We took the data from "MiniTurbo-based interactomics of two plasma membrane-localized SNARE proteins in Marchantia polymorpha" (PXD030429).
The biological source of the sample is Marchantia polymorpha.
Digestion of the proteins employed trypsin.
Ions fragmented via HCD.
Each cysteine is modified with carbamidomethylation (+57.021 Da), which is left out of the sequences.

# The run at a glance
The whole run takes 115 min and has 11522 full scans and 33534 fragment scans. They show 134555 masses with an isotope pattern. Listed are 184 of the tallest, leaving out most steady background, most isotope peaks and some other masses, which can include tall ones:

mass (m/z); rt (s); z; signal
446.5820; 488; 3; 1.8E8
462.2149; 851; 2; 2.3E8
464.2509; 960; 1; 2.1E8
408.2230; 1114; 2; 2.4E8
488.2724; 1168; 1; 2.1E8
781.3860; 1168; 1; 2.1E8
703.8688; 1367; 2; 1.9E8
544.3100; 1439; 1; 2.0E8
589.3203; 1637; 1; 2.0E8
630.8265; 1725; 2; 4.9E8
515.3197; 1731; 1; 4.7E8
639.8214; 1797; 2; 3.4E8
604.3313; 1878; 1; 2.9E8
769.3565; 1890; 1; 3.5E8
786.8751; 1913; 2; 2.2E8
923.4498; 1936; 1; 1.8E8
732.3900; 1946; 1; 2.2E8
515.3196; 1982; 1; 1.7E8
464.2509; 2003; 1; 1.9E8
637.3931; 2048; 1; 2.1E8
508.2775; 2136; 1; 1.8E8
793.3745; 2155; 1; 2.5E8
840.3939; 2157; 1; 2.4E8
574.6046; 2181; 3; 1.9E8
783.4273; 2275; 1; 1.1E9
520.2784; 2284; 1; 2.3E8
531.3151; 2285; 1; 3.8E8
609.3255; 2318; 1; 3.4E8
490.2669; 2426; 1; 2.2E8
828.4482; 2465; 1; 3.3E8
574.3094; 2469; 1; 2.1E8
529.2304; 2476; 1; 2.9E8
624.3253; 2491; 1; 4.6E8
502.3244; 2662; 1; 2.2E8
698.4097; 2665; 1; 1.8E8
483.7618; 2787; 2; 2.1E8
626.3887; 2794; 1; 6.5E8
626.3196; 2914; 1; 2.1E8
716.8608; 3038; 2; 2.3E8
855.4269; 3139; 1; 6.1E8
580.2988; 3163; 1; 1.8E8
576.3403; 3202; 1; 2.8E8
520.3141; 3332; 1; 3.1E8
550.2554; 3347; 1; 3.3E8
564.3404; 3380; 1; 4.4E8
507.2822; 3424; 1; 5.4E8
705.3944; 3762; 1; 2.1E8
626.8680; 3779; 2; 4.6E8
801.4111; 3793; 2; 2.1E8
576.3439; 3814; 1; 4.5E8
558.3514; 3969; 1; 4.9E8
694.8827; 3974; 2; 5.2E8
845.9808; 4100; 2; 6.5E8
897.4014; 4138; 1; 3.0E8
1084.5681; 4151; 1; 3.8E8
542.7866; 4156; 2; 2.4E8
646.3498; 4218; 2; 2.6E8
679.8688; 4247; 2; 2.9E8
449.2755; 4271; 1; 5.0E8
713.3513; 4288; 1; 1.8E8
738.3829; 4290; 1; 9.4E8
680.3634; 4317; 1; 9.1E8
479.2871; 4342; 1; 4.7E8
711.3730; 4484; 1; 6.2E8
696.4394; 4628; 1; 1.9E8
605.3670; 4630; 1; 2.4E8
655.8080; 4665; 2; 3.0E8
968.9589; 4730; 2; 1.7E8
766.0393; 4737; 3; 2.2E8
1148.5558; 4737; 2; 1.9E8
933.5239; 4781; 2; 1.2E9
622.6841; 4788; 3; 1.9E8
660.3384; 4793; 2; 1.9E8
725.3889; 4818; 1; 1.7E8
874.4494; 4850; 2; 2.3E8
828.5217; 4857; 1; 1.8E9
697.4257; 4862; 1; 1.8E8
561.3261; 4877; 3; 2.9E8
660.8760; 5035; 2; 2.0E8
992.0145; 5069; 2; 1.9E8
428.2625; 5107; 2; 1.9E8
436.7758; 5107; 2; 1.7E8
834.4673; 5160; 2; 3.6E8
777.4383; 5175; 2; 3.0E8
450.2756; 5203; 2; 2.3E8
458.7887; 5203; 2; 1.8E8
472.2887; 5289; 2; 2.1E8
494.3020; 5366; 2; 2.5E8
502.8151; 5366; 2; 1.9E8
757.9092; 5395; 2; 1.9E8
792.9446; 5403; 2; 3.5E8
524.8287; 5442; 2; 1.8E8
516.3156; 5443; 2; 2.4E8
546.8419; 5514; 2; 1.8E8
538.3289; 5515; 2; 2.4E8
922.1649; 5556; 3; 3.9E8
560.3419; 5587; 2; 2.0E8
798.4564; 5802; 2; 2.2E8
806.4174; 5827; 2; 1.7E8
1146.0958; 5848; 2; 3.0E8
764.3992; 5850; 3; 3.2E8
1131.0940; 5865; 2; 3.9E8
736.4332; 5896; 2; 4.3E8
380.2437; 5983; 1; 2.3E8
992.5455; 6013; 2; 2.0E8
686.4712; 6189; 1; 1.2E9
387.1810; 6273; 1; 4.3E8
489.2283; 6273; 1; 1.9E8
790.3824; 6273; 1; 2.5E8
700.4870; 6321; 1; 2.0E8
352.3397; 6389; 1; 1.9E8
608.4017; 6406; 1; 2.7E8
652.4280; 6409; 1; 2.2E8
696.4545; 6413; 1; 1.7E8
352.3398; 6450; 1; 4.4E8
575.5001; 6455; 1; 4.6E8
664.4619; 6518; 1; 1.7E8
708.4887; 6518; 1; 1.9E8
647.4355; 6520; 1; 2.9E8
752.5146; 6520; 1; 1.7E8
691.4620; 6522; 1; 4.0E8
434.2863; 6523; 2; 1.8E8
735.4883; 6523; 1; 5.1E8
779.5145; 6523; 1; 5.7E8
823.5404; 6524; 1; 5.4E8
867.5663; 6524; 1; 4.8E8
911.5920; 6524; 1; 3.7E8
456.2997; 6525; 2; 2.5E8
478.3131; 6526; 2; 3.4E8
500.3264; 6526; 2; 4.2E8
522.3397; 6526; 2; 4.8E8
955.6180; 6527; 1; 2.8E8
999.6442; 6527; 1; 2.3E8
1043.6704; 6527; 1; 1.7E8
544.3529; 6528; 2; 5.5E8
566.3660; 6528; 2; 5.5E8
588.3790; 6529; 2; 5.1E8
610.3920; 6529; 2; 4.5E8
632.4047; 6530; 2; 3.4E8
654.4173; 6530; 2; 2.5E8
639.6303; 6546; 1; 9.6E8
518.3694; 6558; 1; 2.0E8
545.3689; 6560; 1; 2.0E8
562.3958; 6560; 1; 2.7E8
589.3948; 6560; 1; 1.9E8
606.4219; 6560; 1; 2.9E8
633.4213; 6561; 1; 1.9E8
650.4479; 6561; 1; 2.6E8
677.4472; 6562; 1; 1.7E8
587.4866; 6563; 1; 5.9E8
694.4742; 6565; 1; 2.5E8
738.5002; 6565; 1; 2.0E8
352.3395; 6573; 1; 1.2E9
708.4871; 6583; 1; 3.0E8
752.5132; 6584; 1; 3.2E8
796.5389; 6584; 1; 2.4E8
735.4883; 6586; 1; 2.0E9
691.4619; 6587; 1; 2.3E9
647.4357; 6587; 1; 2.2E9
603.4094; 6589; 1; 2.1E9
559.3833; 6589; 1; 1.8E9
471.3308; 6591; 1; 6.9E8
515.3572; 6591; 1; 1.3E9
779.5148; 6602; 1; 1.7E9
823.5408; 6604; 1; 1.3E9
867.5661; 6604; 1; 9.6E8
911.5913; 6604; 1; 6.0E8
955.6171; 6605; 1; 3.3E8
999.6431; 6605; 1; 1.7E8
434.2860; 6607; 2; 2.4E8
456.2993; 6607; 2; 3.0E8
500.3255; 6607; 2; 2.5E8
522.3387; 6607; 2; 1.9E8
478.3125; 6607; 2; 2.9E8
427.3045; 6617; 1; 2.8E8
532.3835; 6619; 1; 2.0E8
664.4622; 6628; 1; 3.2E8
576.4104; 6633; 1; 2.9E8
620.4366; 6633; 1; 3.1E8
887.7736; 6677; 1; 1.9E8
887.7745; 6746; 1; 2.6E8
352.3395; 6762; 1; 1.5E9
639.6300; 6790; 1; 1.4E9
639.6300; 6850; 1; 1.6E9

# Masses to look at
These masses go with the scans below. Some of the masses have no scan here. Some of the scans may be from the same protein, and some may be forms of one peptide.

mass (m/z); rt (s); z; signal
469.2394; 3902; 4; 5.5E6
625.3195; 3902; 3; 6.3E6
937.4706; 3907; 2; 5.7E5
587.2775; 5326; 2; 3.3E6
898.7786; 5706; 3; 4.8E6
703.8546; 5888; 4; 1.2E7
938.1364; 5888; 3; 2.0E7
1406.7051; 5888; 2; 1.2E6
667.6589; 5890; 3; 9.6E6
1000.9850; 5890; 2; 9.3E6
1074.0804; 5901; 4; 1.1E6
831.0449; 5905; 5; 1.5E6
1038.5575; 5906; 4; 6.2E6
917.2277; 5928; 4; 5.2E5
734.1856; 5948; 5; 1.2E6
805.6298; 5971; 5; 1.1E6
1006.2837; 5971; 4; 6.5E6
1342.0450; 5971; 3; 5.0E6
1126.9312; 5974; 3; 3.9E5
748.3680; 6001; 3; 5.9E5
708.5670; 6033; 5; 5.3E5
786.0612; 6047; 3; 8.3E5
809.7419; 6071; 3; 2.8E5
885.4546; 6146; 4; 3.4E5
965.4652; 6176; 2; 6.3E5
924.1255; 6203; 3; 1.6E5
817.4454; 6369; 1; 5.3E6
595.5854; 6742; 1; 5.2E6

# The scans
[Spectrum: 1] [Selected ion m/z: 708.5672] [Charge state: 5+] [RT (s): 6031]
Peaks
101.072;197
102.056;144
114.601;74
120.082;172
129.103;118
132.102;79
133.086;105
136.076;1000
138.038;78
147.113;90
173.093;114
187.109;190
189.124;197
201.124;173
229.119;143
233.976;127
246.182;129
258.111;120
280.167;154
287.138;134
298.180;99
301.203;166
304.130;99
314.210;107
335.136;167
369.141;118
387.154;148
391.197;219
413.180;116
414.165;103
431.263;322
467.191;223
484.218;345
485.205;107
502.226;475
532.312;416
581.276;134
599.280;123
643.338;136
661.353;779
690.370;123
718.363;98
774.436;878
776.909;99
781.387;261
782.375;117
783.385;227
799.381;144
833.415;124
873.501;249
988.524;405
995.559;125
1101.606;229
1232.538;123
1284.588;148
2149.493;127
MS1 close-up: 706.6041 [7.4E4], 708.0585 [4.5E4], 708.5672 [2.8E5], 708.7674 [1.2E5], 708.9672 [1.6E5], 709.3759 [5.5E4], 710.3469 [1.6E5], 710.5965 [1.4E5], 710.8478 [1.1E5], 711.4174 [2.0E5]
Annotation: {"101.072": "a1", "102.056": "imm(E)", "129.103": "y1-H2O", "136.076": "imm(Y)", "147.113": "y1", "173.093": "AT internal", "187.109": "SV internal", "201.124": "LS internal", "229.119": "VE internal", "246.182": "y2", "258.111": "EQ internal", "287.138": "QSA internal", "335.136": "NGY internal", "369.141": "EEQ-H2O internal", "387.154": "EEQ internal", "413.180": "b4-H2O", "414.165": "b4-NH3", "431.263": "y4", "484.218": "b5-H2O", "485.205": "b5-NH3", "502.226": "b5", "532.312": "y5", "581.276": "b6-H2O", "599.280": "b6", "643.338": "y6-H2O", "661.353": "y6", "718.363": "y13^2", "774.436": "y7", "781.387": "b8-H2O", "782.375": "b8-NH3", "783.385": "b8-NH3 13C", "799.381": "b8", "873.501": "y8", "988.524": "y9", "1101.606": "y10", "1284.588": "b12"}
Best candidate: QSQSAPLSVEEQIATIYTGVNGYLDVLETGQVK via the M+1 peak (85%); else something else (15%)
From: ATP synthase subunit alpha, chloroplastic (atpA, P06283)

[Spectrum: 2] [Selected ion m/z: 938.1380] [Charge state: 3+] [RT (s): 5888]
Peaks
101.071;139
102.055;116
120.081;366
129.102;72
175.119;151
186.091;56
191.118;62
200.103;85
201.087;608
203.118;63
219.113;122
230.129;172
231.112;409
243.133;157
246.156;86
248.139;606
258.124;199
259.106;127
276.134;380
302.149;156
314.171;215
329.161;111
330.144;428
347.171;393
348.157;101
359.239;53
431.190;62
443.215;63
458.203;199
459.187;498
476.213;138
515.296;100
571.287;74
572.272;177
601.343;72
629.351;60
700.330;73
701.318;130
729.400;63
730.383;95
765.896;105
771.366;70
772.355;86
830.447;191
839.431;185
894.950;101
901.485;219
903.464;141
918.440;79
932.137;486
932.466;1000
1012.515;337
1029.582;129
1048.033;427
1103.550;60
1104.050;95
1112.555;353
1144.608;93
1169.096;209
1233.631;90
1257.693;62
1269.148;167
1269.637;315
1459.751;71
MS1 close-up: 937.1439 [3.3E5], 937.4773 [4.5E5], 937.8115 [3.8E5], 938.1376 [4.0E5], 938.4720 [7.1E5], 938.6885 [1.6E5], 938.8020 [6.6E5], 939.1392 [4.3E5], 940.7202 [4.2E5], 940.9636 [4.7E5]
Annotation: {"101.071": "a1", "102.055": "imm(E)", "120.081": "imm(F)", "175.119": "y1", "191.118": "FA-CO internal", "200.103": "AQ internal", "201.087": "AE internal", "219.113": "FA internal", "243.133": "EL internal", "246.156": "y2", "248.139": "a2", "258.124": "b2-H2O", "259.106": "b2-NH3", "276.134": "b2", "314.171": "AEL internal", "329.161": "b3-H2O", "330.144": "b3-NH3", "347.171": "b3", "348.157": "FAE internal", "359.239": "y3", "443.215": "AELE internal", "458.203": "b4-H2O", "459.187": "b4-NH3", "476.213": "b4", "515.296": "y9^2", "571.287": "b5-H2O", "572.272": "b5-NH3", "601.343": "y5", "629.351": "y11^2", "700.330": "b6-H2O", "701.318": "b6-NH3", "729.400": "y6", "730.383": "y13^2", "765.896": "y14^2", "771.366": "b7-H2O", "772.355": "b7-NH3", "830.447": "y7", "839.431": "y15^2", "894.950": "y16-NH3^2", "901.485": "y8", "903.464": "y16^2", "918.440": "b8-H2O", "932.137": "precursor-H2O^3", "932.466": "precursor-NH3^3", "1012.515": "y18^2", "1029.582": "y9", "1048.033": "y19^2", "1103.550": "y20-H2O^2", "1104.050": "y20-NH3^2", "1112.555": "y20^2", "1144.608": "y10", "1169.096": "y21^2", "1257.693": "y11", "1459.751": "y13"}
Best candidate: QFAELEAFAQFASDLDKATQNQLAR (99%)
From: ATP synthase subunit alpha, chloroplastic (atpA, P06283)

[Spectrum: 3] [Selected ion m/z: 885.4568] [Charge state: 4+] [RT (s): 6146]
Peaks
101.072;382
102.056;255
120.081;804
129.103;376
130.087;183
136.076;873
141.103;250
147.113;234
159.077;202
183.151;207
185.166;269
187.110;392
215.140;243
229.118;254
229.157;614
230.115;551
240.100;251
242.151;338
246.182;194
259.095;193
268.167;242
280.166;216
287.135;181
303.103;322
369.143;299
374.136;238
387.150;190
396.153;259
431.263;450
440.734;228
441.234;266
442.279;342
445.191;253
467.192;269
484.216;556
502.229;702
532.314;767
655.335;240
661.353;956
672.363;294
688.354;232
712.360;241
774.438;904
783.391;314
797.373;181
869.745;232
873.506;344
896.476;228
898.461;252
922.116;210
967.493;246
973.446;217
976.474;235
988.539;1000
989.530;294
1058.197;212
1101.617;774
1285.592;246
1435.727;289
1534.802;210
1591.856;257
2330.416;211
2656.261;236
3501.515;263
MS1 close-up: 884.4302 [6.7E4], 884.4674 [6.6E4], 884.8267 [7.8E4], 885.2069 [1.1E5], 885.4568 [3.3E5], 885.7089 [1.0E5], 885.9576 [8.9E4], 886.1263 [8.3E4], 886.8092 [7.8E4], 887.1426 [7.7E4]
Annotation: {"101.072": "a1", "102.056": "imm(E)", "129.103": "y1-H2O", "130.087": "y1-NH3", "136.076": "imm(Y)", "147.113": "y1", "159.077": "SA internal", "187.110": "SV internal", "215.140": "TI internal", "229.118": "VE internal", "229.157": "y2-NH3", "242.151": "QI internal", "246.182": "y2", "259.095": "EE internal", "287.135": "QSA internal", "369.143": "EEQ-H2O internal", "387.150": "EEQ internal", "431.263": "y4", "445.191": "SVEE internal", "484.216": "b5-H2O", "502.229": "b5", "532.314": "y5", "655.335": "PLSVEE internal", "661.353": "y6", "712.360": "b7", "774.438": "y7", "873.506": "y8", "898.461": "b9", "988.539": "y9", "1101.617": "y10", "1435.727": "y13", "1534.802": "y14", "1591.856": "y15"}
Best candidate: QSQSAPLSVEEQIATIYTGVNGYLDVLETGQVK via the M+1 peak (85%); else something else (15%)
From: ATP synthase subunit alpha, chloroplastic (atpA, P06283)

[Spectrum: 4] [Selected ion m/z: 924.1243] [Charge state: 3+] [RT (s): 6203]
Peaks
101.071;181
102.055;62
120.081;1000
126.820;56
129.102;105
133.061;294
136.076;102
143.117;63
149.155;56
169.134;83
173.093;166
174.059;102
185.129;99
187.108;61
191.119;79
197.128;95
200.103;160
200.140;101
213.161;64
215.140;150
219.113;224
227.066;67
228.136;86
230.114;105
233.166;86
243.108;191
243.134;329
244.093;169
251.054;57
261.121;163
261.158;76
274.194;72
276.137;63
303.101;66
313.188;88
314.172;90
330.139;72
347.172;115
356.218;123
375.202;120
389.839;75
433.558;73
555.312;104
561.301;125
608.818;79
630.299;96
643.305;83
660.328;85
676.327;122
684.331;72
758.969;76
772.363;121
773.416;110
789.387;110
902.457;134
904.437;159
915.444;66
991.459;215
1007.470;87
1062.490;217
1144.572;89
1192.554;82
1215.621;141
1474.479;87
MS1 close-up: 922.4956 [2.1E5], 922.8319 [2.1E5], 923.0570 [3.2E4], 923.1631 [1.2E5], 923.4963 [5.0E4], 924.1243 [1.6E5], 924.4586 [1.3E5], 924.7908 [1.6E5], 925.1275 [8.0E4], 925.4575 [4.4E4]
Annotation: {"101.071": "imm(Q)", "102.055": "imm(E)", "120.081": "imm(F)", "133.061": "y1", "173.093": "AT internal", "185.129": "LA internal", "191.119": "FA-CO internal", "200.103": "AQ internal", "200.140": "KA internal", "215.140": "a2", "219.113": "FA internal", "230.114": "TQ internal", "243.108": "y2-H2O", "243.134": "b2", "244.093": "y2-NH3", "261.121": "y2", "313.188": "LAQ internal", "314.172": "ELA internal", "347.172": "AQF internal", "356.218": "b3", "555.312": "b5", "561.301": "y5", "676.327": "y6", "773.416": "b7", "902.457": "b8", "904.437": "y8", "991.459": "y9", "1062.490": "y10", "1144.572": "b10", "1192.554": "y11-NH3", "1215.621": "b11"}
Best candidate: LELAQFAELEAFAQFASDLDKATQN (99%)
From: ATP synthase subunit alpha, chloroplastic (atpA, P06283)

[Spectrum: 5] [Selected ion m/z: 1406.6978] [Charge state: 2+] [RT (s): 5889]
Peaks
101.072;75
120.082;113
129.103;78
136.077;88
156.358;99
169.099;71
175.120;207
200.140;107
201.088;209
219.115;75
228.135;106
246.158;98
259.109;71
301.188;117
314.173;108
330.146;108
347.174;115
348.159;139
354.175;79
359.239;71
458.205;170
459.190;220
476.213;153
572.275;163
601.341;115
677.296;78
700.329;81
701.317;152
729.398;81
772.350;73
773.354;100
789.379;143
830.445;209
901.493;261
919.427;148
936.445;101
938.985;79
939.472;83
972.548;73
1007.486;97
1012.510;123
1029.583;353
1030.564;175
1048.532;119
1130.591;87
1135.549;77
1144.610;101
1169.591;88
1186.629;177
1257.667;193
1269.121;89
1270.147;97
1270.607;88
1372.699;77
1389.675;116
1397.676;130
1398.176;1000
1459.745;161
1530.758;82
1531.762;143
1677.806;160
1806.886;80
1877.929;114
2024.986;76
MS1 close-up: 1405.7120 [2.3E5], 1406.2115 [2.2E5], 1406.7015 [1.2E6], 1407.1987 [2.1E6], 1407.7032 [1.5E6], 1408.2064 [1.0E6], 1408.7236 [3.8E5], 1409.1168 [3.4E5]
The same neutral mass as scan 2, at another charge and at about the same time. Recurring here: that scan's y6, y7, y8, y9, y10, y11, y13 and y18^2.
Annotation: {"101.072": "a1", "120.082": "imm(F)", "175.120": "y1", "200.140": "KA internal", "201.088": "AE internal", "219.115": "FA internal", "246.158": "y2", "259.109": "b2-NH3", "301.188": "KAT internal", "314.173": "AEL internal", "330.146": "b3-NH3", "347.174": "b3", "359.239": "y3", "458.205": "b4-H2O", "459.190": "b4-NH3", "476.213": "b4", "572.275": "b5-NH3", "601.341": "y5", "700.329": "b6-H2O", "701.317": "b6-NH3", "729.398": "y6", "772.350": "b7-NH3", "789.379": "b7", "830.445": "y7", "901.493": "y8", "919.427": "b8-NH3", "936.445": "b8", "938.985": "y17^2", "1007.486": "b9", "1012.510": "y18^2", "1029.583": "y9", "1135.549": "b10", "1144.610": "y10", "1257.667": "y11", "1269.121": "y23^2", "1372.699": "y12", "1397.676": "precursor-H2O^2", "1398.176": "precursor-NH3^2", "1459.745": "y13", "1530.758": "y14", "1531.762": "y14 13C"}
Best candidate: QFAELEAFAQFASDLDKATQNQLAR (99%)
From: ATP synthase subunit alpha, chloroplastic (atpA, P06283)

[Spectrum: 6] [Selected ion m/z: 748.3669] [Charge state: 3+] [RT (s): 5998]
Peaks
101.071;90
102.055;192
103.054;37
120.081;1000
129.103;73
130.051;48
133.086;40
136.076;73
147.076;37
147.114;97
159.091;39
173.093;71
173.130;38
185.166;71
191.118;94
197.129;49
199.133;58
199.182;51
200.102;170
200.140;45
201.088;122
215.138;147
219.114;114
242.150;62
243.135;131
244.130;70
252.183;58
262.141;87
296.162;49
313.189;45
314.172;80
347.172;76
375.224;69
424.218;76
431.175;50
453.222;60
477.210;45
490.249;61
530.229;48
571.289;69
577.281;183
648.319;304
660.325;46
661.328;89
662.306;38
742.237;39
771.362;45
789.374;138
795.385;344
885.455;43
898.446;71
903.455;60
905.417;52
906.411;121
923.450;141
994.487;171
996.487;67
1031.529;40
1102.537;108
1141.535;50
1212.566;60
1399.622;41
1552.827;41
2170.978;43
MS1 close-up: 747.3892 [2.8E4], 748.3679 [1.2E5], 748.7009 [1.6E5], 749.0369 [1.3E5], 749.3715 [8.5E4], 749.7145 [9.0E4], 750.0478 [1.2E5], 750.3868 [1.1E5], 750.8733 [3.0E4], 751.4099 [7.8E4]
Annotation: {"101.071": "imm(Q)", "102.055": "a1", "120.081": "imm(F)", "129.103": "y1-H2O", "147.114": "y1", "173.093": "AE-CO internal", "191.118": "FA-CO internal", "200.102": "AQ internal", "201.088": "AE internal", "215.138": "a2", "219.114": "FA internal", "243.135": "b2", "244.130": "y2-H2O", "262.141": "y2", "296.162": "b3-H2O", "313.189": "LAQ internal", "314.172": "b3", "347.172": "AQF internal", "375.224": "y3", "424.218": "b4-H2O", "431.175": "SDLD internal", "453.222": "y8-H2O^2", "490.249": "y4", "571.289": "y10^2", "577.281": "y5", "648.319": "y6", "660.325": "b6", "662.306": "y12-H2O^2", "771.362": "b7-H2O", "789.374": "b7", "795.385": "y7", "906.411": "y8-NH3", "923.450": "y8", "994.487": "y9", "1102.537": "b10", "1141.535": "y10", "1212.566": "y11"}
Best candidate: ELAQFAELEAFAQFASDLDK (99%)
From: ATP synthase subunit alpha, chloroplastic (atpA, P06283)

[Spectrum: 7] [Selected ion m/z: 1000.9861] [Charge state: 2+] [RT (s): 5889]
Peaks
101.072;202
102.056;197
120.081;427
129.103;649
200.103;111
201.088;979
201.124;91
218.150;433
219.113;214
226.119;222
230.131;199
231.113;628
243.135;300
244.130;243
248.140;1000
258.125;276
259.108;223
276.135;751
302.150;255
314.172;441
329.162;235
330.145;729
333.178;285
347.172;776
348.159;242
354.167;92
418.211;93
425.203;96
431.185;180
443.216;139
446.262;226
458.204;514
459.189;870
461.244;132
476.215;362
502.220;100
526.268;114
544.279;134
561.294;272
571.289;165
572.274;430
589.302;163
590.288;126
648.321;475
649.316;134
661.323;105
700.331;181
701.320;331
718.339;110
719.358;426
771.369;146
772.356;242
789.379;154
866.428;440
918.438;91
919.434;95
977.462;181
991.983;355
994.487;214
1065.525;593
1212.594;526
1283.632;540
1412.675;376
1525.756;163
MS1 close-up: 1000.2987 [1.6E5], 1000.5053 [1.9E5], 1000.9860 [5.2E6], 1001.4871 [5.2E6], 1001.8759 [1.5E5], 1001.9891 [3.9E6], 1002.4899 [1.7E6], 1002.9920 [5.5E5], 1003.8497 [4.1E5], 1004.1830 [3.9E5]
Compared with scan 6, this peptide measures about 242.12 Da lighter. The peaks in common include scan 6's y6 and y9. Moved by the same mass: scan 6's b6 to 418.211 (b4 here).
Annotation: {"101.072": "imm(Q)", "102.056": "imm(E)", "120.081": "imm(F)", "129.103": "y1-H2O", "200.103": "b2", "244.130": "y2-H2O", "314.172": "AEL internal", "329.162": "b3-H2O", "330.145": "b3-NH3", "347.172": "b3", "348.159": "FAE internal", "418.211": "b4", "443.216": "AELE internal", "461.244": "FAEL internal", "476.215": "QFAE internal", "648.321": "y6", "771.369": "b7-H2O", "772.356": "b7-NH3", "789.379": "b7", "977.462": "y9-NH3", "991.983": "precursor-H2O^2", "994.487": "y9", "1212.594": "y11"}
Best candidate: AQFAELEAFAQFASDLDK (65%); else AQFAELEFAAQFASDLDK (20%); else AQFAELEAFQAFASDLDK (5%)
From: ATP synthase subunit alpha, chloroplastic (atpA, P06283), if the peptide is right

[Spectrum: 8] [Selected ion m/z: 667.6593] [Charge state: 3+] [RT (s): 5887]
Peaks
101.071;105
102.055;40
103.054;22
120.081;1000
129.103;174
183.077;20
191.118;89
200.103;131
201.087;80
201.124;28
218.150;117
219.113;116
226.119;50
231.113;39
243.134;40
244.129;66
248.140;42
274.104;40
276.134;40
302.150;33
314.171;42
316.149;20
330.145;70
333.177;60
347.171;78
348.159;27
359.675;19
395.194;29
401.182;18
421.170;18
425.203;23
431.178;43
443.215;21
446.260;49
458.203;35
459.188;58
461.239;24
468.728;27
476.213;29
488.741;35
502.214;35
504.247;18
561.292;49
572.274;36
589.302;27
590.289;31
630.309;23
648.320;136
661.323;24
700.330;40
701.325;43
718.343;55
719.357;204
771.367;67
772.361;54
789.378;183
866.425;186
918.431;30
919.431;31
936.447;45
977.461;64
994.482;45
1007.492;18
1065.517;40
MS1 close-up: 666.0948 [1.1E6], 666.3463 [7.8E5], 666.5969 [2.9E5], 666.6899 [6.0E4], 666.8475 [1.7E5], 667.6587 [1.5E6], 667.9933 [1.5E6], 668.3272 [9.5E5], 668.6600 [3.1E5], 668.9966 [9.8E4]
Annotation: {"101.071": "imm(Q)", "102.055": "imm(E)", "120.081": "imm(F)", "129.103": "y1-H2O", "183.077": "b2-NH3", "191.118": "FA-CO internal", "200.103": "b2", "201.087": "AE internal", "219.113": "FA internal", "243.134": "EL internal", "244.129": "y2-H2O", "248.140": "QF-CO internal", "274.104": "ASD internal", "276.134": "QF internal", "314.171": "AEL internal", "316.149": "y6-NH3^2", "330.145": "b3-NH3", "347.171": "b3", "348.159": "FAE internal", "401.182": "b4-NH3", "421.170": "FASD internal", "431.178": "SDLD internal", "443.215": "AELE internal", "461.239": "FAEL internal", "476.213": "QFAE internal", "488.741": "y9-H2O^2", "630.309": "y6-H2O", "648.320": "y6", "771.367": "b7-H2O", "789.378": "b7", "977.461": "y9-NH3", "994.482": "y9", "1007.492": "b9"}
Best candidate: AQFAELEAFAQFASDLDK (55%); else AQFAELEFAAQFASDLDK (30%); else something else (15%)
From: ATP synthase subunit alpha, chloroplastic (atpA, P06283), if the peptide is right

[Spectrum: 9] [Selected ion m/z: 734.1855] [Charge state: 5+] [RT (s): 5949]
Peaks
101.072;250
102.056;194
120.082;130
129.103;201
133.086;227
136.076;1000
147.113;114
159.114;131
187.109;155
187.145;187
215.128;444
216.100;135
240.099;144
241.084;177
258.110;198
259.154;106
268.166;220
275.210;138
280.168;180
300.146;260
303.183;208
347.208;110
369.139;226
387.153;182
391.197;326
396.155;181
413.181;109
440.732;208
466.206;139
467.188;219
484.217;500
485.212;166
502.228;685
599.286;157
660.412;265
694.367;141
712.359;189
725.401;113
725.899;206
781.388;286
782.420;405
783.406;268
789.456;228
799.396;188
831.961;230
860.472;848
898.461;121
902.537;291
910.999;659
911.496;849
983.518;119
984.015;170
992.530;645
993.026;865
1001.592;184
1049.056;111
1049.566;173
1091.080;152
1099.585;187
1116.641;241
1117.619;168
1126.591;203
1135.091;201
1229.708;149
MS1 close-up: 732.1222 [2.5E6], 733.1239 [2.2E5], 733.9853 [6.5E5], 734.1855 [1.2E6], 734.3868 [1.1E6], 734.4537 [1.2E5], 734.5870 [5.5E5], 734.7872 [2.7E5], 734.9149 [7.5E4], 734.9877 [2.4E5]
Annotation: {"101.072": "a1", "102.056": "imm(E)", "129.103": "y1-H2O", "136.076": "imm(Y)", "147.113": "y1", "159.114": "SV-CO internal", "187.109": "SV internal", "216.100": "b2", "240.099": "EQ-H2O internal", "258.110": "EQ internal", "275.210": "y2", "369.139": "EEQ-H2O internal", "387.153": "EEQ internal", "413.181": "b4-H2O", "484.217": "b5-H2O", "502.228": "b5", "599.286": "b6", "660.412": "y6", "712.359": "b7", "725.401": "y13^2", "725.899": "y13^2 13C", "781.388": "b8-H2O", "782.420": "y14^2", "789.456": "y7", "799.396": "b8", "831.961": "y15^2", "860.472": "y16^2", "898.461": "b9", "902.537": "y8", "910.999": "y17^2", "911.496": "y17^2 13C", "983.518": "y18-H2O^2", "984.015": "y18-NH3^2", "992.530": "y18^2", "993.026": "y18^2 13C", "1001.592": "y9", "1049.056": "y19^2", "1049.566": "y19^2 13C", "1091.080": "y20-NH3^2", "1099.585": "y20^2", "1116.641": "y10", "1126.591": "y21-NH3^2", "1135.091": "y21^2", "1229.708": "y11"}
Best candidate: QSQSAPLSVEEQIATIYTGVNGYLDVLETGQVKK via the M+1 peak (98%)
From: ATP synthase subunit alpha, chloroplastic (atpA, P06283)

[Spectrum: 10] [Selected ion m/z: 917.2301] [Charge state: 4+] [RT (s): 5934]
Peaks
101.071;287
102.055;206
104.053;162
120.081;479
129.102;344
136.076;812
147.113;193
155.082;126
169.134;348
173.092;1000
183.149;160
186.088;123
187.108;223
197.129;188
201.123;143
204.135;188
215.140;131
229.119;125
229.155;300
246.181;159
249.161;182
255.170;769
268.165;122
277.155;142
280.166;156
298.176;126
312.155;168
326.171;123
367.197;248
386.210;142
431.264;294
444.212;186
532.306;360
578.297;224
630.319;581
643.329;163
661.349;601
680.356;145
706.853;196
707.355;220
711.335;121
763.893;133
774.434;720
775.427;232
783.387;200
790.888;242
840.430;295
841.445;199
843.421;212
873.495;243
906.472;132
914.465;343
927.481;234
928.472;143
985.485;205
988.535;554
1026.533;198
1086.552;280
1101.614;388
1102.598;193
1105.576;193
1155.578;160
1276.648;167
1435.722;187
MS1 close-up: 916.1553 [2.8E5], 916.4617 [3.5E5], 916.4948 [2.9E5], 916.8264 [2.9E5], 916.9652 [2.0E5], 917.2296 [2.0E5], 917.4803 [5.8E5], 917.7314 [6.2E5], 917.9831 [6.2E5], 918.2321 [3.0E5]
Annotation: {"101.071": "imm(Q)", "102.055": "imm(E)", "120.081": "b2-H2O^2", "129.102": "y1-H2O", "136.076": "imm(Y)", "147.113": "y1", "155.082": "AT-H2O internal", "173.092": "AT internal", "186.088": "GQ internal", "187.108": "SV internal", "197.129": "TI-H2O internal", "201.123": "LS internal", "215.140": "TI internal", "229.119": "VE internal", "229.155": "y2-NH3", "246.181": "y2", "249.161": "IY-CO internal", "277.155": "IY internal", "280.166": "PLS-H2O internal", "298.176": "PLS internal", "431.264": "y4", "532.306": "y5", "578.297": "b11^2", "630.319": "b6", "643.329": "y6-H2O", "661.349": "y6", "706.853": "b13^2", "707.355": "b13^2 13C", "774.434": "y7", "840.430": "b16-H2O^2", "873.495": "y8", "927.481": "b9", "928.472": "y17^2", "988.535": "y9", "1026.533": "y19-H2O^2", "1101.614": "y10", "1155.578": "b11", "1435.722": "y13"}
Best candidate: KQSQSAPLSVEEQIATIYTGVNGYLDVLETGQVK (90%)
From: ATP synthase subunit alpha, chloroplastic (atpA, P06283)

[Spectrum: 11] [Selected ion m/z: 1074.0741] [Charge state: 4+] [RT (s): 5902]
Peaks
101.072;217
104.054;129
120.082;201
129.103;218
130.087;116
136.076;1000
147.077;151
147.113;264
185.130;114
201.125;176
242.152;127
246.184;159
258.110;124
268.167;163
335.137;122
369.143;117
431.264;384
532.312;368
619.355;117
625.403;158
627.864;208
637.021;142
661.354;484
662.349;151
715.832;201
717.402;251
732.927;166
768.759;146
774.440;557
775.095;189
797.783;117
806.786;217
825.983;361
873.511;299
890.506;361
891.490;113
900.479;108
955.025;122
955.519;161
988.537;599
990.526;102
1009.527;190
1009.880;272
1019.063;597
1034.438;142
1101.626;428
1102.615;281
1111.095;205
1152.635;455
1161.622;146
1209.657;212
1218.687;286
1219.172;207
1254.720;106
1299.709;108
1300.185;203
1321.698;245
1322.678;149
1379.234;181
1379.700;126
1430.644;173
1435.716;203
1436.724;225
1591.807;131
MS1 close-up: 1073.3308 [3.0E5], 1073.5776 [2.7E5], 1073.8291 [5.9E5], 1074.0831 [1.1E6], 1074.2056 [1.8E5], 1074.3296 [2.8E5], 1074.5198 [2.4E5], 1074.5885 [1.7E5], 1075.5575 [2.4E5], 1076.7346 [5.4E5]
Annotation: {"101.072": "imm(Q)", "129.103": "y1-H2O", "130.087": "y1-NH3", "136.076": "imm(Y)", "147.113": "y1", "185.130": "IA internal", "201.125": "LS internal", "242.152": "QI internal", "246.184": "y2", "258.110": "EQ internal", "431.264": "y4", "532.312": "y5", "619.355": "b11-NH3^2", "625.403": "b5", "627.864": "b11^2", "637.021": "b17^3", "661.354": "y6", "717.402": "b19^3", "732.927": "b13^2", "774.440": "y7", "825.983": "b15^2", "873.511": "y8", "890.506": "b16^2", "900.479": "b24^3", "955.025": "b17^2", "955.519": "b17^2 13C", "988.537": "y9", "1009.880": "b28^3", "1019.063": "b18^2", "1101.626": "y10", "1102.615": "b20-NH3^2", "1111.095": "b20^2", "1152.635": "b21-H2O^2", "1161.622": "b21^2", "1209.657": "b22-NH3^2", "1254.720": "b11", "1299.709": "b23^2", "1321.698": "y12", "1436.724": "y13"}
Best candidate: LRELLKQSQSAPLSVEEQIATIYTGVN(+0.98)GYLDVLETGQVK via the M+2 peak (90%)
From: ATP synthase subunit alpha, chloroplastic (atpA, P06283)

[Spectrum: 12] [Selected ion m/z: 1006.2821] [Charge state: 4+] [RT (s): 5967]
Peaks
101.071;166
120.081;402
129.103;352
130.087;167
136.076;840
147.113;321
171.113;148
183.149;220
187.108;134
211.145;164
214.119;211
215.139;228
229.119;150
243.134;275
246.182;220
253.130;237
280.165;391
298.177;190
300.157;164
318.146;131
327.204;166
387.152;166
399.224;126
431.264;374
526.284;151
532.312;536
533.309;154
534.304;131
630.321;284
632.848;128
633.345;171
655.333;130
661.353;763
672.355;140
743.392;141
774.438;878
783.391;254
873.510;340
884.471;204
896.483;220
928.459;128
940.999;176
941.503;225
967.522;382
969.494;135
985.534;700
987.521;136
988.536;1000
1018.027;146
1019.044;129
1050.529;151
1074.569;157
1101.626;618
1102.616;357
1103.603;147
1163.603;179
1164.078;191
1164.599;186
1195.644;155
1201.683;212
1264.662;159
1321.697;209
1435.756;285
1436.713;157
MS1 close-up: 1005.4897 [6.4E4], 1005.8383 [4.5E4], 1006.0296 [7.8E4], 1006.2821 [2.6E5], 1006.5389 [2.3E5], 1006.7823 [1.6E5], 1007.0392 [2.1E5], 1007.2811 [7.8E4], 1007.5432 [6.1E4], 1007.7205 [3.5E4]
Annotation: {"101.071": "imm(Q)", "129.103": "y1-H2O", "130.087": "y1-NH3", "136.076": "imm(Y)", "147.113": "y1", "183.149": "PL-CO internal", "187.108": "SV internal", "211.145": "PL internal", "214.119": "VN internal", "215.139": "a2", "229.119": "VE internal", "243.134": "b2", "246.182": "y2", "298.177": "b5-NH3^2", "387.152": "EEQ internal", "431.264": "y4", "532.312": "y5", "632.848": "y11^2", "633.345": "b12-NH3^2", "655.333": "PLSVEE internal", "661.353": "y6", "774.438": "y7", "873.510": "y8", "884.471": "b16^2", "896.483": "b8-H2O", "928.459": "y17^2", "940.999": "b17^2", "941.503": "b17^2 13C", "967.522": "b9-H2O", "985.534": "b9", "988.536": "y9", "1018.027": "b19-H2O^2", "1074.569": "b20-H2O^2", "1101.626": "y10", "1264.662": "y11", "1321.697": "y12", "1435.756": "y13"}
Best candidate: ELLKQSQSAPLSVEEQIATIYTGVNGYLDVLETGQVK via the M+1 peak (80%); else ELLKQSQSAPLSVEEQIATIYTGVN(+0.98)GYLDVLETGQVK (10%)
From: ATP synthase subunit alpha, chloroplastic (atpA, P06283)

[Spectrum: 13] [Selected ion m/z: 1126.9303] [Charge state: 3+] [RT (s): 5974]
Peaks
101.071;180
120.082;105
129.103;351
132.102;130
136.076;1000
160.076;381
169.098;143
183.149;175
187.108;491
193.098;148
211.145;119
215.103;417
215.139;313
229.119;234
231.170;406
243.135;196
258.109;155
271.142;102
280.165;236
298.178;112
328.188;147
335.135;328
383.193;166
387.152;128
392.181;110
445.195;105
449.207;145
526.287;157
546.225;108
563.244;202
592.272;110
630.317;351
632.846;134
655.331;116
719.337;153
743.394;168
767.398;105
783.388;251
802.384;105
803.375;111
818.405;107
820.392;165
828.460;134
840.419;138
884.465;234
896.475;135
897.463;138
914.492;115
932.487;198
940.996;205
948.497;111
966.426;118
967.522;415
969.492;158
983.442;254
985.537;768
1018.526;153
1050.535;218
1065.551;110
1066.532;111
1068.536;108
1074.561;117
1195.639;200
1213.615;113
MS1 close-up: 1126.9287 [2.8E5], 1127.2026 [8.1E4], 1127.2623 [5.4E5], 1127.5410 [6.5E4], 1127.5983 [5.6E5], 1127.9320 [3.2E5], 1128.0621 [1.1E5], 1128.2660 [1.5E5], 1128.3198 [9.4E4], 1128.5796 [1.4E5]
Annotation: {"101.071": "imm(Q)", "132.102": "y1", "136.076": "imm(Y)", "169.098": "AP internal", "183.149": "PL-CO internal", "187.108": "SV internal", "211.145": "PL internal", "215.103": "DV internal", "215.139": "a2", "229.119": "VE internal", "231.170": "y2", "243.135": "b2", "258.109": "EQ internal", "271.142": "GVN internal", "298.178": "b5-NH3^2", "328.188": "y3-H2O", "335.135": "NGY internal", "387.152": "EEQ internal", "392.181": "YLD internal", "445.195": "SVEE internal", "526.287": "PLSVE internal", "632.846": "b12-H2O^2", "655.331": "PLSVEE internal", "884.465": "b16^2", "896.475": "b8-H2O", "897.463": "b8-NH3", "914.492": "b8", "932.487": "y9-NH3", "940.996": "b17^2", "967.522": "b9-H2O", "985.537": "b9", "1018.526": "b19-NH3^2", "1050.535": "y10", "1065.551": "b10-NH3", "1074.561": "b20-H2O^2", "1213.615": "y11"}
Best candidate: ELLKQSQSAPLSVEEQIATIYTGVNGYLDVL (90%)
From: ATP synthase subunit alpha, chloroplastic (atpA, P06283)

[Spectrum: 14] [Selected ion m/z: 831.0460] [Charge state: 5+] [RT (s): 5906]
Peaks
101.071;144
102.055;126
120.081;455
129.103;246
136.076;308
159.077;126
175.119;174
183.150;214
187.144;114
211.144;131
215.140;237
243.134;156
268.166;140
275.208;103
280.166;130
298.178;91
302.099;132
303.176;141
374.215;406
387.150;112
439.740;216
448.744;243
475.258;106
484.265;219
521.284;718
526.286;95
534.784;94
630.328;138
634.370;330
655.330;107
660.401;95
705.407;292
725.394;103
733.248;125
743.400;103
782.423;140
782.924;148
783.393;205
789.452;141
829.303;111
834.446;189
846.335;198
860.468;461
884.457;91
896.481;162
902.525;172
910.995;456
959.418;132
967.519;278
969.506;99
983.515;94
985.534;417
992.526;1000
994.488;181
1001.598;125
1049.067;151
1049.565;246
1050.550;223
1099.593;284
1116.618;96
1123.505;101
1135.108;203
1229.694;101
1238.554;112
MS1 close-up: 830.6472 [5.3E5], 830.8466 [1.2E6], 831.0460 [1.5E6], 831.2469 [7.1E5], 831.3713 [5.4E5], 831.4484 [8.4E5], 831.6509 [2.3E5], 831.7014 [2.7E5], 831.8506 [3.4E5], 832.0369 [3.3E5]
Annotation: {"101.071": "imm(Q)", "102.055": "a1", "129.103": "y1-H2O", "136.076": "imm(Y)", "159.077": "SA internal", "183.150": "PL-CO internal", "211.144": "PL internal", "215.140": "a2", "243.134": "b2", "275.208": "y2", "298.178": "b5-NH3^2", "387.150": "EEQ internal", "448.744": "b8-H2O^2", "484.265": "b9-H2O^2", "526.286": "PLSVE internal", "655.330": "PLSVEE internal", "660.401": "y6", "725.394": "y13^2", "782.423": "y14^2", "782.924": "y14^2 13C", "789.452": "y7", "860.468": "y16^2", "884.457": "b16^2", "896.481": "b8-H2O", "902.525": "y8", "910.995": "y17^2", "967.519": "b9-H2O", "983.515": "y18-H2O^2", "985.534": "b9", "992.526": "y18^2", "1001.598": "y9", "1049.067": "y19^2", "1049.565": "y19^2 13C", "1099.593": "y20^2", "1116.618": "y10", "1135.108": "y21^2", "1229.694": "y11"}
Best candidate: ELLKQSQSAPLSVEEQIATIYTGVNGYLDVLETGQVKK via the M+2 peak (90%)
From: ATP synthase subunit alpha, chloroplastic (atpA, P06283)

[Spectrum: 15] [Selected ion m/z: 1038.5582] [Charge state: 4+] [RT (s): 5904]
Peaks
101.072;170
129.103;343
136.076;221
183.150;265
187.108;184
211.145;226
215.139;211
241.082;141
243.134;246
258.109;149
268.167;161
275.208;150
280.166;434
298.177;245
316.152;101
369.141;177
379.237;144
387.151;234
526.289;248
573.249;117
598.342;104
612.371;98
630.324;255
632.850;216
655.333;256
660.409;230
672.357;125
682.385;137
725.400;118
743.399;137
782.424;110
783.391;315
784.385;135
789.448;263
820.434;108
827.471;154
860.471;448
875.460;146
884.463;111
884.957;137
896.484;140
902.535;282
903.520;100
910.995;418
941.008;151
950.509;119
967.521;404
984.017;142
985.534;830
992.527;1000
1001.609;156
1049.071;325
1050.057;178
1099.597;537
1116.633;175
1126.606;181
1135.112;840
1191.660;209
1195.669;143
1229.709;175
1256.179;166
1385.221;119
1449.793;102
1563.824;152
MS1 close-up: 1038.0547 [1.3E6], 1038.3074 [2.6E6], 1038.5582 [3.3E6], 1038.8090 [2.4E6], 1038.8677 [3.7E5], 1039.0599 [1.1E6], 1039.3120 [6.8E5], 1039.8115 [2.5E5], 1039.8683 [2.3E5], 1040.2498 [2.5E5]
Annotation: {"101.072": "imm(Q)", "129.103": "y1-H2O", "136.076": "imm(Y)", "183.150": "PL-CO internal", "187.108": "SV internal", "211.145": "PL internal", "215.139": "a2", "243.134": "b2", "258.109": "EQ internal", "275.208": "y2", "298.177": "b5-NH3^2", "316.152": "SVE internal", "369.141": "EEQ-H2O internal", "387.151": "EEQ internal", "526.289": "PLSVE internal", "598.342": "b11^2", "612.371": "b5", "632.850": "b12-H2O^2", "655.333": "PLSVEE internal", "660.409": "y6", "682.385": "b6-NH3", "725.400": "y13^2", "782.424": "y14^2", "789.448": "y7", "820.434": "b15^2", "827.471": "b7", "860.471": "y16^2", "875.460": "b16-H2O^2", "884.463": "b16^2", "884.957": "b16^2 13C", "896.484": "b8-H2O", "902.535": "y8", "910.995": "y17^2", "941.008": "b17^2", "967.521": "b9-H2O", "984.017": "y18-NH3^2", "985.534": "b9", "992.527": "y18^2", "1001.609": "y9", "1049.071": "y19^2", "1099.597": "y20^2", "1116.633": "y10", "1126.606": "y21-NH3^2", "1135.112": "y21^2", "1191.660": "y22^2", "1195.669": "b11", "1229.709": "y11", "1449.793": "y13", "1563.824": "y14"}
Best candidate: ELLKQSQSAPLSVEEQIATIYTGVNGYLDVLETGQVKK via the M+2 peak (98%)
From: ATP synthase subunit alpha, chloroplastic (atpA, P06283)

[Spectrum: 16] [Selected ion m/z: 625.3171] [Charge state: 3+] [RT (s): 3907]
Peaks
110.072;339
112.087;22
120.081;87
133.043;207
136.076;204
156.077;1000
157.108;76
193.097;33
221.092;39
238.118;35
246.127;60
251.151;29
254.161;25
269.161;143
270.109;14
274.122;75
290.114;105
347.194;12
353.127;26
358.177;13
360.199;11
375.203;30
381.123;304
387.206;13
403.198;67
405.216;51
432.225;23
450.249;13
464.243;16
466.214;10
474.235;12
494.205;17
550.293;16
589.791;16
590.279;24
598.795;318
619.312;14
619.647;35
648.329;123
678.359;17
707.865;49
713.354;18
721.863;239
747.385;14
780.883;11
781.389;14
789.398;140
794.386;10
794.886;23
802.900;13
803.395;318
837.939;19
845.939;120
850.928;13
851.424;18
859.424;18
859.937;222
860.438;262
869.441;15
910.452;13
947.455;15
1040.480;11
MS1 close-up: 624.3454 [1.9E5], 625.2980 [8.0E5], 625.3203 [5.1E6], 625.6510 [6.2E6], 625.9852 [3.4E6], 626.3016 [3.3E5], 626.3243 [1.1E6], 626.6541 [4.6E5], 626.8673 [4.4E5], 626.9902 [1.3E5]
Annotation: {"110.072": "imm(H)", "112.087": "imm(R-NH3)", "120.081": "imm(F)", "136.076": "imm(Y)", "156.077": "y1", "251.151": "y2-H2O", "254.161": "b2", "269.161": "y2", "270.109": "PGD internal", "347.194": "b6^2", "432.225": "y3", "464.243": "b8^2", "474.235": "y8^2", "589.791": "b11-H2O^2", "590.279": "b11-NH3^2", "598.795": "b11^2", "619.312": "precursor-H2O^3", "619.647": "precursor-NH3^3", "648.329": "b12^2", "678.359": "y5", "713.354": "b13-NH3^2", "721.863": "b13^2", "747.385": "b7-NH3", "794.386": "b14-H2O^2", "794.886": "b14-NH3^2", "803.395": "b14^2", "850.928": "b15-H2O^2", "851.424": "b15-NH3^2", "859.424": "y15^2", "859.937": "b15^2", "860.438": "b15^2 13C", "910.452": "b8-NH3", "947.455": "y8"}
Best candidate: RPPGREAYPGDVFYLH (99%)
From: ATP synthase subunit alpha, chloroplastic (atpA, P06283)

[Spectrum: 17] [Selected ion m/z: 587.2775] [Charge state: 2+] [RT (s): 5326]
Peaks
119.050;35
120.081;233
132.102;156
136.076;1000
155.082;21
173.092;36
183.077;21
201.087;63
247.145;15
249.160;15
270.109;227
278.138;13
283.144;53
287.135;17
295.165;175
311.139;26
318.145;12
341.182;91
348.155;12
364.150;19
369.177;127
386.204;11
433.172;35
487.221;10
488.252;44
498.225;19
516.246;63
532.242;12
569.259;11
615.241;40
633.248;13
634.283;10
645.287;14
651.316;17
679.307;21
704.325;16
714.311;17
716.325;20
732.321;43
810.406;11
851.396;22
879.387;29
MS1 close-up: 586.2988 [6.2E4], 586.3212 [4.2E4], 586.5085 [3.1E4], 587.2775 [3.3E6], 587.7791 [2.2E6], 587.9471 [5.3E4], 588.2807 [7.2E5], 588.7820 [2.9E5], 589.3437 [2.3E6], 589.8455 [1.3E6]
Annotation: {"120.081": "imm(F)", "132.102": "y1", "136.076": "imm(Y)", "155.082": "PG internal", "173.092": "a2", "183.077": "b2-H2O", "201.087": "b2", "247.145": "VF internal", "270.109": "PGD internal", "283.144": "FY-CO internal", "295.165": "y2", "311.139": "FY internal", "318.145": "YPG internal", "364.150": "b3", "369.177": "PGDV internal", "433.172": "YPGD internal", "516.246": "PGDVF internal", "615.241": "b6-H2O", "633.248": "b6", "679.307": "PGDVFY internal", "704.325": "a7", "714.311": "b7-H2O", "732.321": "b7", "810.406": "y7", "851.396": "a8", "879.387": "b8"}
Best candidate: EAYPGDVFYL (99%)
From: ATP synthase subunit alpha, chloroplastic (atpA, P06283)

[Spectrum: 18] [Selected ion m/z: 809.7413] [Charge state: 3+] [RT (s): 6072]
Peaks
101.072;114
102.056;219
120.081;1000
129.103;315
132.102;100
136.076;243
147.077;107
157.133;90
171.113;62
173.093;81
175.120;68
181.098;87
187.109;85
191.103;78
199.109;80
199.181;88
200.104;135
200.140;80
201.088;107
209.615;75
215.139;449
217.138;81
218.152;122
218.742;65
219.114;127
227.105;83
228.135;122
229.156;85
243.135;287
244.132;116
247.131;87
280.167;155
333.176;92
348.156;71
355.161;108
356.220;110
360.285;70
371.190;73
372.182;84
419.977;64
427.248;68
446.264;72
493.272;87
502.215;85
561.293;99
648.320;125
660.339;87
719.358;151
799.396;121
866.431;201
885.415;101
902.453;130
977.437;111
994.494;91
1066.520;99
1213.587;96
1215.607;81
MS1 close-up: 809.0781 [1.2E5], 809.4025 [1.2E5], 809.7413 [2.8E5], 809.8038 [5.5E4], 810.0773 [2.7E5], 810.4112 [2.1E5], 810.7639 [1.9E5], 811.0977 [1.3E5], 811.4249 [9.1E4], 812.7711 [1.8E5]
Compared with scan 4, this peptide measures about 343.15 Da lighter. Recurring here: scan 4's b2, b3, b8 and b11. Moved by the same mass: scan 4's y5 to 218.152 (y2 here), y6 to 333.176 (y3 here), y8 to 561.293 (y5 here), y9 to 648.320 (y6 here).
Annotation: {"101.072": "imm(Q)", "102.056": "imm(E)", "120.081": "imm(F)", "173.093": "AE-CO internal", "200.104": "AQ internal", "200.140": "y2-H2O", "201.088": "AE internal", "215.139": "a2", "218.152": "y2", "219.114": "FA internal", "243.135": "b2", "244.132": "DK internal", "333.176": "y3", "348.156": "FAE internal", "356.220": "b3", "427.248": "b4", "446.264": "y4", "561.293": "y5", "648.320": "y6", "719.358": "y7", "866.431": "y8", "902.453": "b8", "994.494": "y9", "1215.607": "b11"}
Best candidate: LELAQFAELEAFAQFASDLDKA (99%)
From: ATP synthase subunit alpha, chloroplastic (atpA, P06283)

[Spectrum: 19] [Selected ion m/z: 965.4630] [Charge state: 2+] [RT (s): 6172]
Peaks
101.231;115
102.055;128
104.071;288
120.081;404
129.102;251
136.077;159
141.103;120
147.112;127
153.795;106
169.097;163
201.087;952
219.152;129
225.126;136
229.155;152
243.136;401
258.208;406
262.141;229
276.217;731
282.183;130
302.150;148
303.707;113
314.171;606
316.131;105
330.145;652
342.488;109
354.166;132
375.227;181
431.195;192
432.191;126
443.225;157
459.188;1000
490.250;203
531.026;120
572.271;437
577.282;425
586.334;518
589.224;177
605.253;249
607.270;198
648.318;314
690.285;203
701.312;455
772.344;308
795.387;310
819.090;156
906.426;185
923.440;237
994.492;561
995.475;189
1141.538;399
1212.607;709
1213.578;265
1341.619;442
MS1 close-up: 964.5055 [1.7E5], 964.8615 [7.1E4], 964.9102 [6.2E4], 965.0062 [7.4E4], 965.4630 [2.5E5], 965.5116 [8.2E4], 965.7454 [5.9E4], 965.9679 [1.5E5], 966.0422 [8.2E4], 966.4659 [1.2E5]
Relative to scan 6, the neutral mass is about 313.17 Da lighter. The peaks in common include scan 6's y3, y4, y5, y6, y7, y8, y9 and y10.
Annotation: {"102.055": "imm(E)", "120.081": "imm(F)", "129.102": "y1-H2O", "147.112": "y1", "201.087": "AE internal", "243.136": "EL internal", "262.141": "y2", "314.171": "AEL internal", "330.145": "b3-NH3", "375.227": "y3", "459.188": "b4-NH3", "490.250": "y4", "572.271": "b5-NH3", "577.282": "y5", "648.318": "y6", "701.312": "b6-NH3", "772.344": "b7-NH3", "795.387": "y7", "906.426": "y8-NH3", "923.440": "y8", "994.492": "y9", "1141.538": "y10", "1212.607": "y11", "1341.619": "y12"}
Best candidate: QFAELEAFAQFASDLDK (99%)
From: ATP synthase subunit alpha, chloroplastic (atpA, P06283)

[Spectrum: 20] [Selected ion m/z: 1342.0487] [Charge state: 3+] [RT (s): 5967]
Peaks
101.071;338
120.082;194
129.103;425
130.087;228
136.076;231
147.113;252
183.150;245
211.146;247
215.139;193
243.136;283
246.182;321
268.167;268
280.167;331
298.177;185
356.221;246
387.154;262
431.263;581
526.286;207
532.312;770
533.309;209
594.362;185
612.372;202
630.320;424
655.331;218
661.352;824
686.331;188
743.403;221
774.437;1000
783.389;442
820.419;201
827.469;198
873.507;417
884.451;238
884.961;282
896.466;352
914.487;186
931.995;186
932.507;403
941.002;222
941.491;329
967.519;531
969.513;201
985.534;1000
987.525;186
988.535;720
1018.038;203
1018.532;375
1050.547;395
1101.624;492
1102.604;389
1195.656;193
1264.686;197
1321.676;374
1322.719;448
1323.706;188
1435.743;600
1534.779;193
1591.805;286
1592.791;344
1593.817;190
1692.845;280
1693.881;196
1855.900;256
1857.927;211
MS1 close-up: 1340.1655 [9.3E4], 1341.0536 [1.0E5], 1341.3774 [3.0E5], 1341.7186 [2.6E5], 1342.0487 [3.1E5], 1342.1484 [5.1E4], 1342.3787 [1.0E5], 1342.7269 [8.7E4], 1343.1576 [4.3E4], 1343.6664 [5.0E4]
Annotation: {"101.071": "imm(Q)", "129.103": "y1-H2O", "130.087": "y1-NH3", "136.076": "imm(Y)", "147.113": "y1", "183.150": "PL-CO internal", "211.146": "PL internal", "215.139": "a2", "243.136": "b2", "246.182": "y2", "298.177": "b5-NH3^2", "356.221": "b3", "387.154": "EEQ internal", "431.263": "y4", "526.286": "PLSVE internal", "532.312": "y5", "594.362": "b5-H2O", "612.372": "b5", "655.331": "PLSVEE internal", "661.352": "y6", "774.437": "y7", "820.419": "b15^2", "827.469": "b7", "873.507": "y8", "884.451": "b16^2", "914.487": "b8", "931.995": "b17-H2O^2", "932.507": "b17-NH3^2", "941.002": "b17^2", "967.519": "b9-H2O", "985.534": "b9", "988.535": "y9", "1018.038": "b19-H2O^2", "1018.532": "b19-NH3^2", "1101.624": "y10", "1195.656": "b11", "1264.686": "y11", "1435.743": "y13"}
Best candidate: ELLKQSQSAPLSVEEQIATIYTGVNGYLDVLETGQVK via the M+3 peak (98%)
From: ATP synthase subunit alpha, chloroplastic (atpA, P06283)

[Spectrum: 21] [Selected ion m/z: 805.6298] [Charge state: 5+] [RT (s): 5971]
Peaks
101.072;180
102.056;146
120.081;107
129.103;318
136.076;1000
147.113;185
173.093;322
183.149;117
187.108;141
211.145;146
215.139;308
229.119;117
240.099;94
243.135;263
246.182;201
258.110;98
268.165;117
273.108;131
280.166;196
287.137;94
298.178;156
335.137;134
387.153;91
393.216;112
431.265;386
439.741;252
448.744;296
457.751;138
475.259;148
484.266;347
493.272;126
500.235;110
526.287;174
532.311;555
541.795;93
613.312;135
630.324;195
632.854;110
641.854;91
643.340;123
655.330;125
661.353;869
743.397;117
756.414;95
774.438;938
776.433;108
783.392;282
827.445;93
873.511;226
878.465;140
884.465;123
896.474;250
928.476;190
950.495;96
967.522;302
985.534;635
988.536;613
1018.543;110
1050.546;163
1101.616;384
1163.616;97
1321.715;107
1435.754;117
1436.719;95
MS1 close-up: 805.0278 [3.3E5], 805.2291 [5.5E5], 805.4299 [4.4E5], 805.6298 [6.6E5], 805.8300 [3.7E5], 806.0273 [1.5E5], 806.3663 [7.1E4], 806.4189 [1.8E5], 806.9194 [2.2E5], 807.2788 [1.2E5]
Annotation: {"101.072": "imm(Q)", "102.056": "a1", "129.103": "y1-H2O", "136.076": "imm(Y)", "147.113": "y1", "173.093": "AT internal", "183.149": "PL-CO internal", "187.108": "SV internal", "211.145": "PL internal", "215.139": "a2", "229.119": "VE internal", "240.099": "EQ-H2O internal", "243.135": "b2", "246.182": "y2", "258.110": "EQ internal", "287.137": "QSA internal", "298.178": "b5-NH3^2", "335.137": "NGY internal", "387.153": "EEQ internal", "431.265": "y4", "448.744": "b8-H2O^2", "457.751": "b8^2", "484.266": "b9-H2O^2", "493.272": "b9^2", "500.235": "EEQI internal", "526.287": "PLSVE internal", "532.311": "y5", "541.795": "b10^2", "632.854": "y11^2", "641.854": "b12^2", "643.340": "y6-H2O", "655.330": "PLSVEE internal", "661.353": "y6", "756.414": "y7-H2O", "774.438": "y7", "873.511": "y8", "884.465": "b16^2", "896.474": "b8-H2O", "928.476": "y17^2", "967.522": "b9-H2O", "985.534": "b9", "988.536": "y9", "1018.543": "b19-NH3^2", "1101.616": "y10", "1321.715": "y12", "1435.754": "y13"}
Best candidate: ELLKQSQSAPLSVEEQIATIYTGVNGYLDVLETGQVK via the M+3 peak (98%)
From: ATP synthase subunit alpha, chloroplastic (atpA, P06283)

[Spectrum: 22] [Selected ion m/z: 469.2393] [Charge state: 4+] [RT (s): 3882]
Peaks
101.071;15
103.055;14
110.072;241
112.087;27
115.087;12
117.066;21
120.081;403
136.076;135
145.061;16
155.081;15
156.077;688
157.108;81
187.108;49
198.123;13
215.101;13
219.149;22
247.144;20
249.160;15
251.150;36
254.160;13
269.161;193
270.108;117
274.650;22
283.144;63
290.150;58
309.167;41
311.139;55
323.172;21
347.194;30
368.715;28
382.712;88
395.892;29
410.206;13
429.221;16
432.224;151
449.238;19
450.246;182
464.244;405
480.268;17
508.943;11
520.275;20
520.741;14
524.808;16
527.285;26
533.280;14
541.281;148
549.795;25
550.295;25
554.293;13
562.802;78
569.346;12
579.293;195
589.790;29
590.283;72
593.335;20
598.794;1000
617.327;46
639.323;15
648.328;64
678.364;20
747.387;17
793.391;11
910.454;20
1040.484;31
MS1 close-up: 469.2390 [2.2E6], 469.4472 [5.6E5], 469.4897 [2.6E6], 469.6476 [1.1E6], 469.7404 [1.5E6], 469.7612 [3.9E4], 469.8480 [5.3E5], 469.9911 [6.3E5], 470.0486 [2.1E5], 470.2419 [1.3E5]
Same neutral mass as scan 16, in a different charge state and at about the same time. Recurring here: scan 16's b6^2, b8^2, b11^2, b12^2, y1, y2, y3 and y5.
Annotation: {"110.072": "imm(H)", "112.087": "imm(R-NH3)", "120.081": "imm(F)", "136.076": "imm(Y)", "155.081": "PG internal", "156.077": "y1", "187.108": "DV-CO internal", "215.101": "DV internal", "219.149": "VF-CO internal", "247.144": "VF internal", "251.150": "y2-H2O", "254.160": "b2", "269.161": "y2", "270.108": "PGD internal", "283.144": "FY-CO internal", "290.150": "y4^2", "311.139": "FY internal", "347.194": "b6^2", "382.712": "b7^2", "410.206": "VFY internal", "432.224": "y3", "464.244": "b8^2", "541.281": "b10^2", "579.293": "y4", "589.790": "b11-H2O^2", "590.283": "b11-NH3^2", "598.794": "b11^2", "639.323": "b12-H2O^2", "648.328": "b12^2", "678.364": "y5", "747.387": "b7-NH3", "793.391": "y6", "910.454": "b8-NH3"}
Best candidate: RPPGREAYPGDVFYLH (99%)
From: ATP synthase subunit alpha, chloroplastic (atpA, P06283)

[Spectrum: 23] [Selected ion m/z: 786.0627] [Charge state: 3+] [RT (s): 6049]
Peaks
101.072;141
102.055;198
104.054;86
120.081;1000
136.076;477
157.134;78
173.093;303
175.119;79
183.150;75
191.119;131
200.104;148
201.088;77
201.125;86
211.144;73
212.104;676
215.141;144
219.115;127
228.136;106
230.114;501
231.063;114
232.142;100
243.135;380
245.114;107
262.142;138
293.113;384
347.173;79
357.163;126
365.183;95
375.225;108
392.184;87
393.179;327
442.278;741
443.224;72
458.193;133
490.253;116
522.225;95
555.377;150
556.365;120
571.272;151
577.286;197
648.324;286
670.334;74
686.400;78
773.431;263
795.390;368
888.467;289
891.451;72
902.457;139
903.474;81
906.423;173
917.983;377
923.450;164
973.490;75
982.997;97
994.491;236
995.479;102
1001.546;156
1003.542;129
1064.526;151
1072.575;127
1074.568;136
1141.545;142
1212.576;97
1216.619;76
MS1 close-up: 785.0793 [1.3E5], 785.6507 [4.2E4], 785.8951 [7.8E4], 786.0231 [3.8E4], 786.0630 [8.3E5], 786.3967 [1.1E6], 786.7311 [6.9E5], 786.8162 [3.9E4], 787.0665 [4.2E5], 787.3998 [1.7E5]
Compared with scan 18, the neutral mass is about 71.04 Da lighter. Recurring here: scan 18's b2 and b8. Moved by the same mass: scan 18's y3 to 262.142 (y2 here), y4 to 375.225 (y3 here), y5 to 490.253 (y4 here), y6 to 577.286 (y5 here), y7 to 648.324 (y6 here).
Annotation: {"101.072": "imm(Q)", "102.055": "imm(E)", "120.081": "imm(F)", "215.141": "a2", "243.135": "b2", "245.114": "y2-NH3", "262.142": "y2", "347.173": "AQF internal", "375.225": "y3", "490.253": "y4", "577.286": "y5", "648.324": "y6", "773.431": "b7", "795.390": "y7", "902.457": "b8", "906.423": "y8-NH3", "923.450": "y8", "994.491": "y9", "1141.545": "y10", "1212.576": "y11"}
Best candidate: LELAQFAELEAFAQFASDLDK (99%)
From: ATP synthase subunit alpha, chloroplastic (atpA, P06283)

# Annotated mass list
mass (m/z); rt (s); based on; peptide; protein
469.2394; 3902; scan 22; RPPGREAYPGDVFYLH; atpA
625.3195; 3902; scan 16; RPPGREAYPGDVFYLH; atpA
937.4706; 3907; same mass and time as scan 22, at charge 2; RPPGREAYPGDVFYLH; atpA
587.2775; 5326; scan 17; EAYPGDVFYL; atpA
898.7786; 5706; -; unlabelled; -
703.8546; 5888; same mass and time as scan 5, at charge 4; QFAELEAFAQFASDLDKATQNQLAR; atpA
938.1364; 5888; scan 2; QFAELEAFAQFASDLDKATQNQLAR; atpA
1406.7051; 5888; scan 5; QFAELEAFAQFASDLDKATQNQLAR; atpA
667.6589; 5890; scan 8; AQFAELEAFAQFASDLDK (uncertain); atpA, if the peptide is right
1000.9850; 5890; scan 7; AQFAELEAFAQFASDLDK (uncertain); atpA, if the peptide is right
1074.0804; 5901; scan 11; LRELLKQSQSAPLSVEEQIATIYTGVN(+0.98)GYLDVLETGQVK via the M+2 peak; atpA
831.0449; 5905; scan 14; ELLKQSQSAPLSVEEQIATIYTGVNGYLDVLETGQVKK via the M+2 peak; atpA
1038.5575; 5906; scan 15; ELLKQSQSAPLSVEEQIATIYTGVNGYLDVLETGQVKK via the M+2 peak; atpA
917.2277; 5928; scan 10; KQSQSAPLSVEEQIATIYTGVNGYLDVLETGQVK; atpA
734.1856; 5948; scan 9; QSQSAPLSVEEQIATIYTGVNGYLDVLETGQVKK via the M+1 peak; atpA
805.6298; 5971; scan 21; ELLKQSQSAPLSVEEQIATIYTGVNGYLDVLETGQVK via the M+3 peak; atpA
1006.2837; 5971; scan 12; ELLKQSQSAPLSVEEQIATIYTGVNGYLDVLETGQVK via the M+1 peak (uncertain); atpA
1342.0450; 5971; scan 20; ELLKQSQSAPLSVEEQIATIYTGVNGYLDVLETGQVK via the M+3 peak; atpA
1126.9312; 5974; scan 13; ELLKQSQSAPLSVEEQIATIYTGVNGYLDVL; atpA
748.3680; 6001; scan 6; ELAQFAELEAFAQFASDLDK; atpA
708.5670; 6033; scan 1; QSQSAPLSVEEQIATIYTGVNGYLDVLETGQVK via the M+1 peak; atpA
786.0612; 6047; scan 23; LELAQFAELEAFAQFASDLDK; atpA
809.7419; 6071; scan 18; LELAQFAELEAFAQFASDLDKA; atpA
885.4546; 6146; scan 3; QSQSAPLSVEEQIATIYTGVNGYLDVLETGQVK via the M+1 peak; atpA
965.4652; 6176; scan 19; QFAELEAFAQFASDLDK; atpA
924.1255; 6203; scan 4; LELAQFAELEAFAQFASDLDKATQN; atpA
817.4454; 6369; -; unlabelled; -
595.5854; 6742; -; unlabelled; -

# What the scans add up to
- Scans 1, 2, 3, 4, 5, 6, 9, 10, 11, 12, 13, 14, 15, 16, 17, 18, 19, 20, 21, 22 and 23: 15 peptides of ATP synthase subunit alpha, chloroplastic (atpA, P06283). These scans cover residues 280-295, 385-413 and 417-456 of its 507 residues. Scans 7 and 8 may belong here too.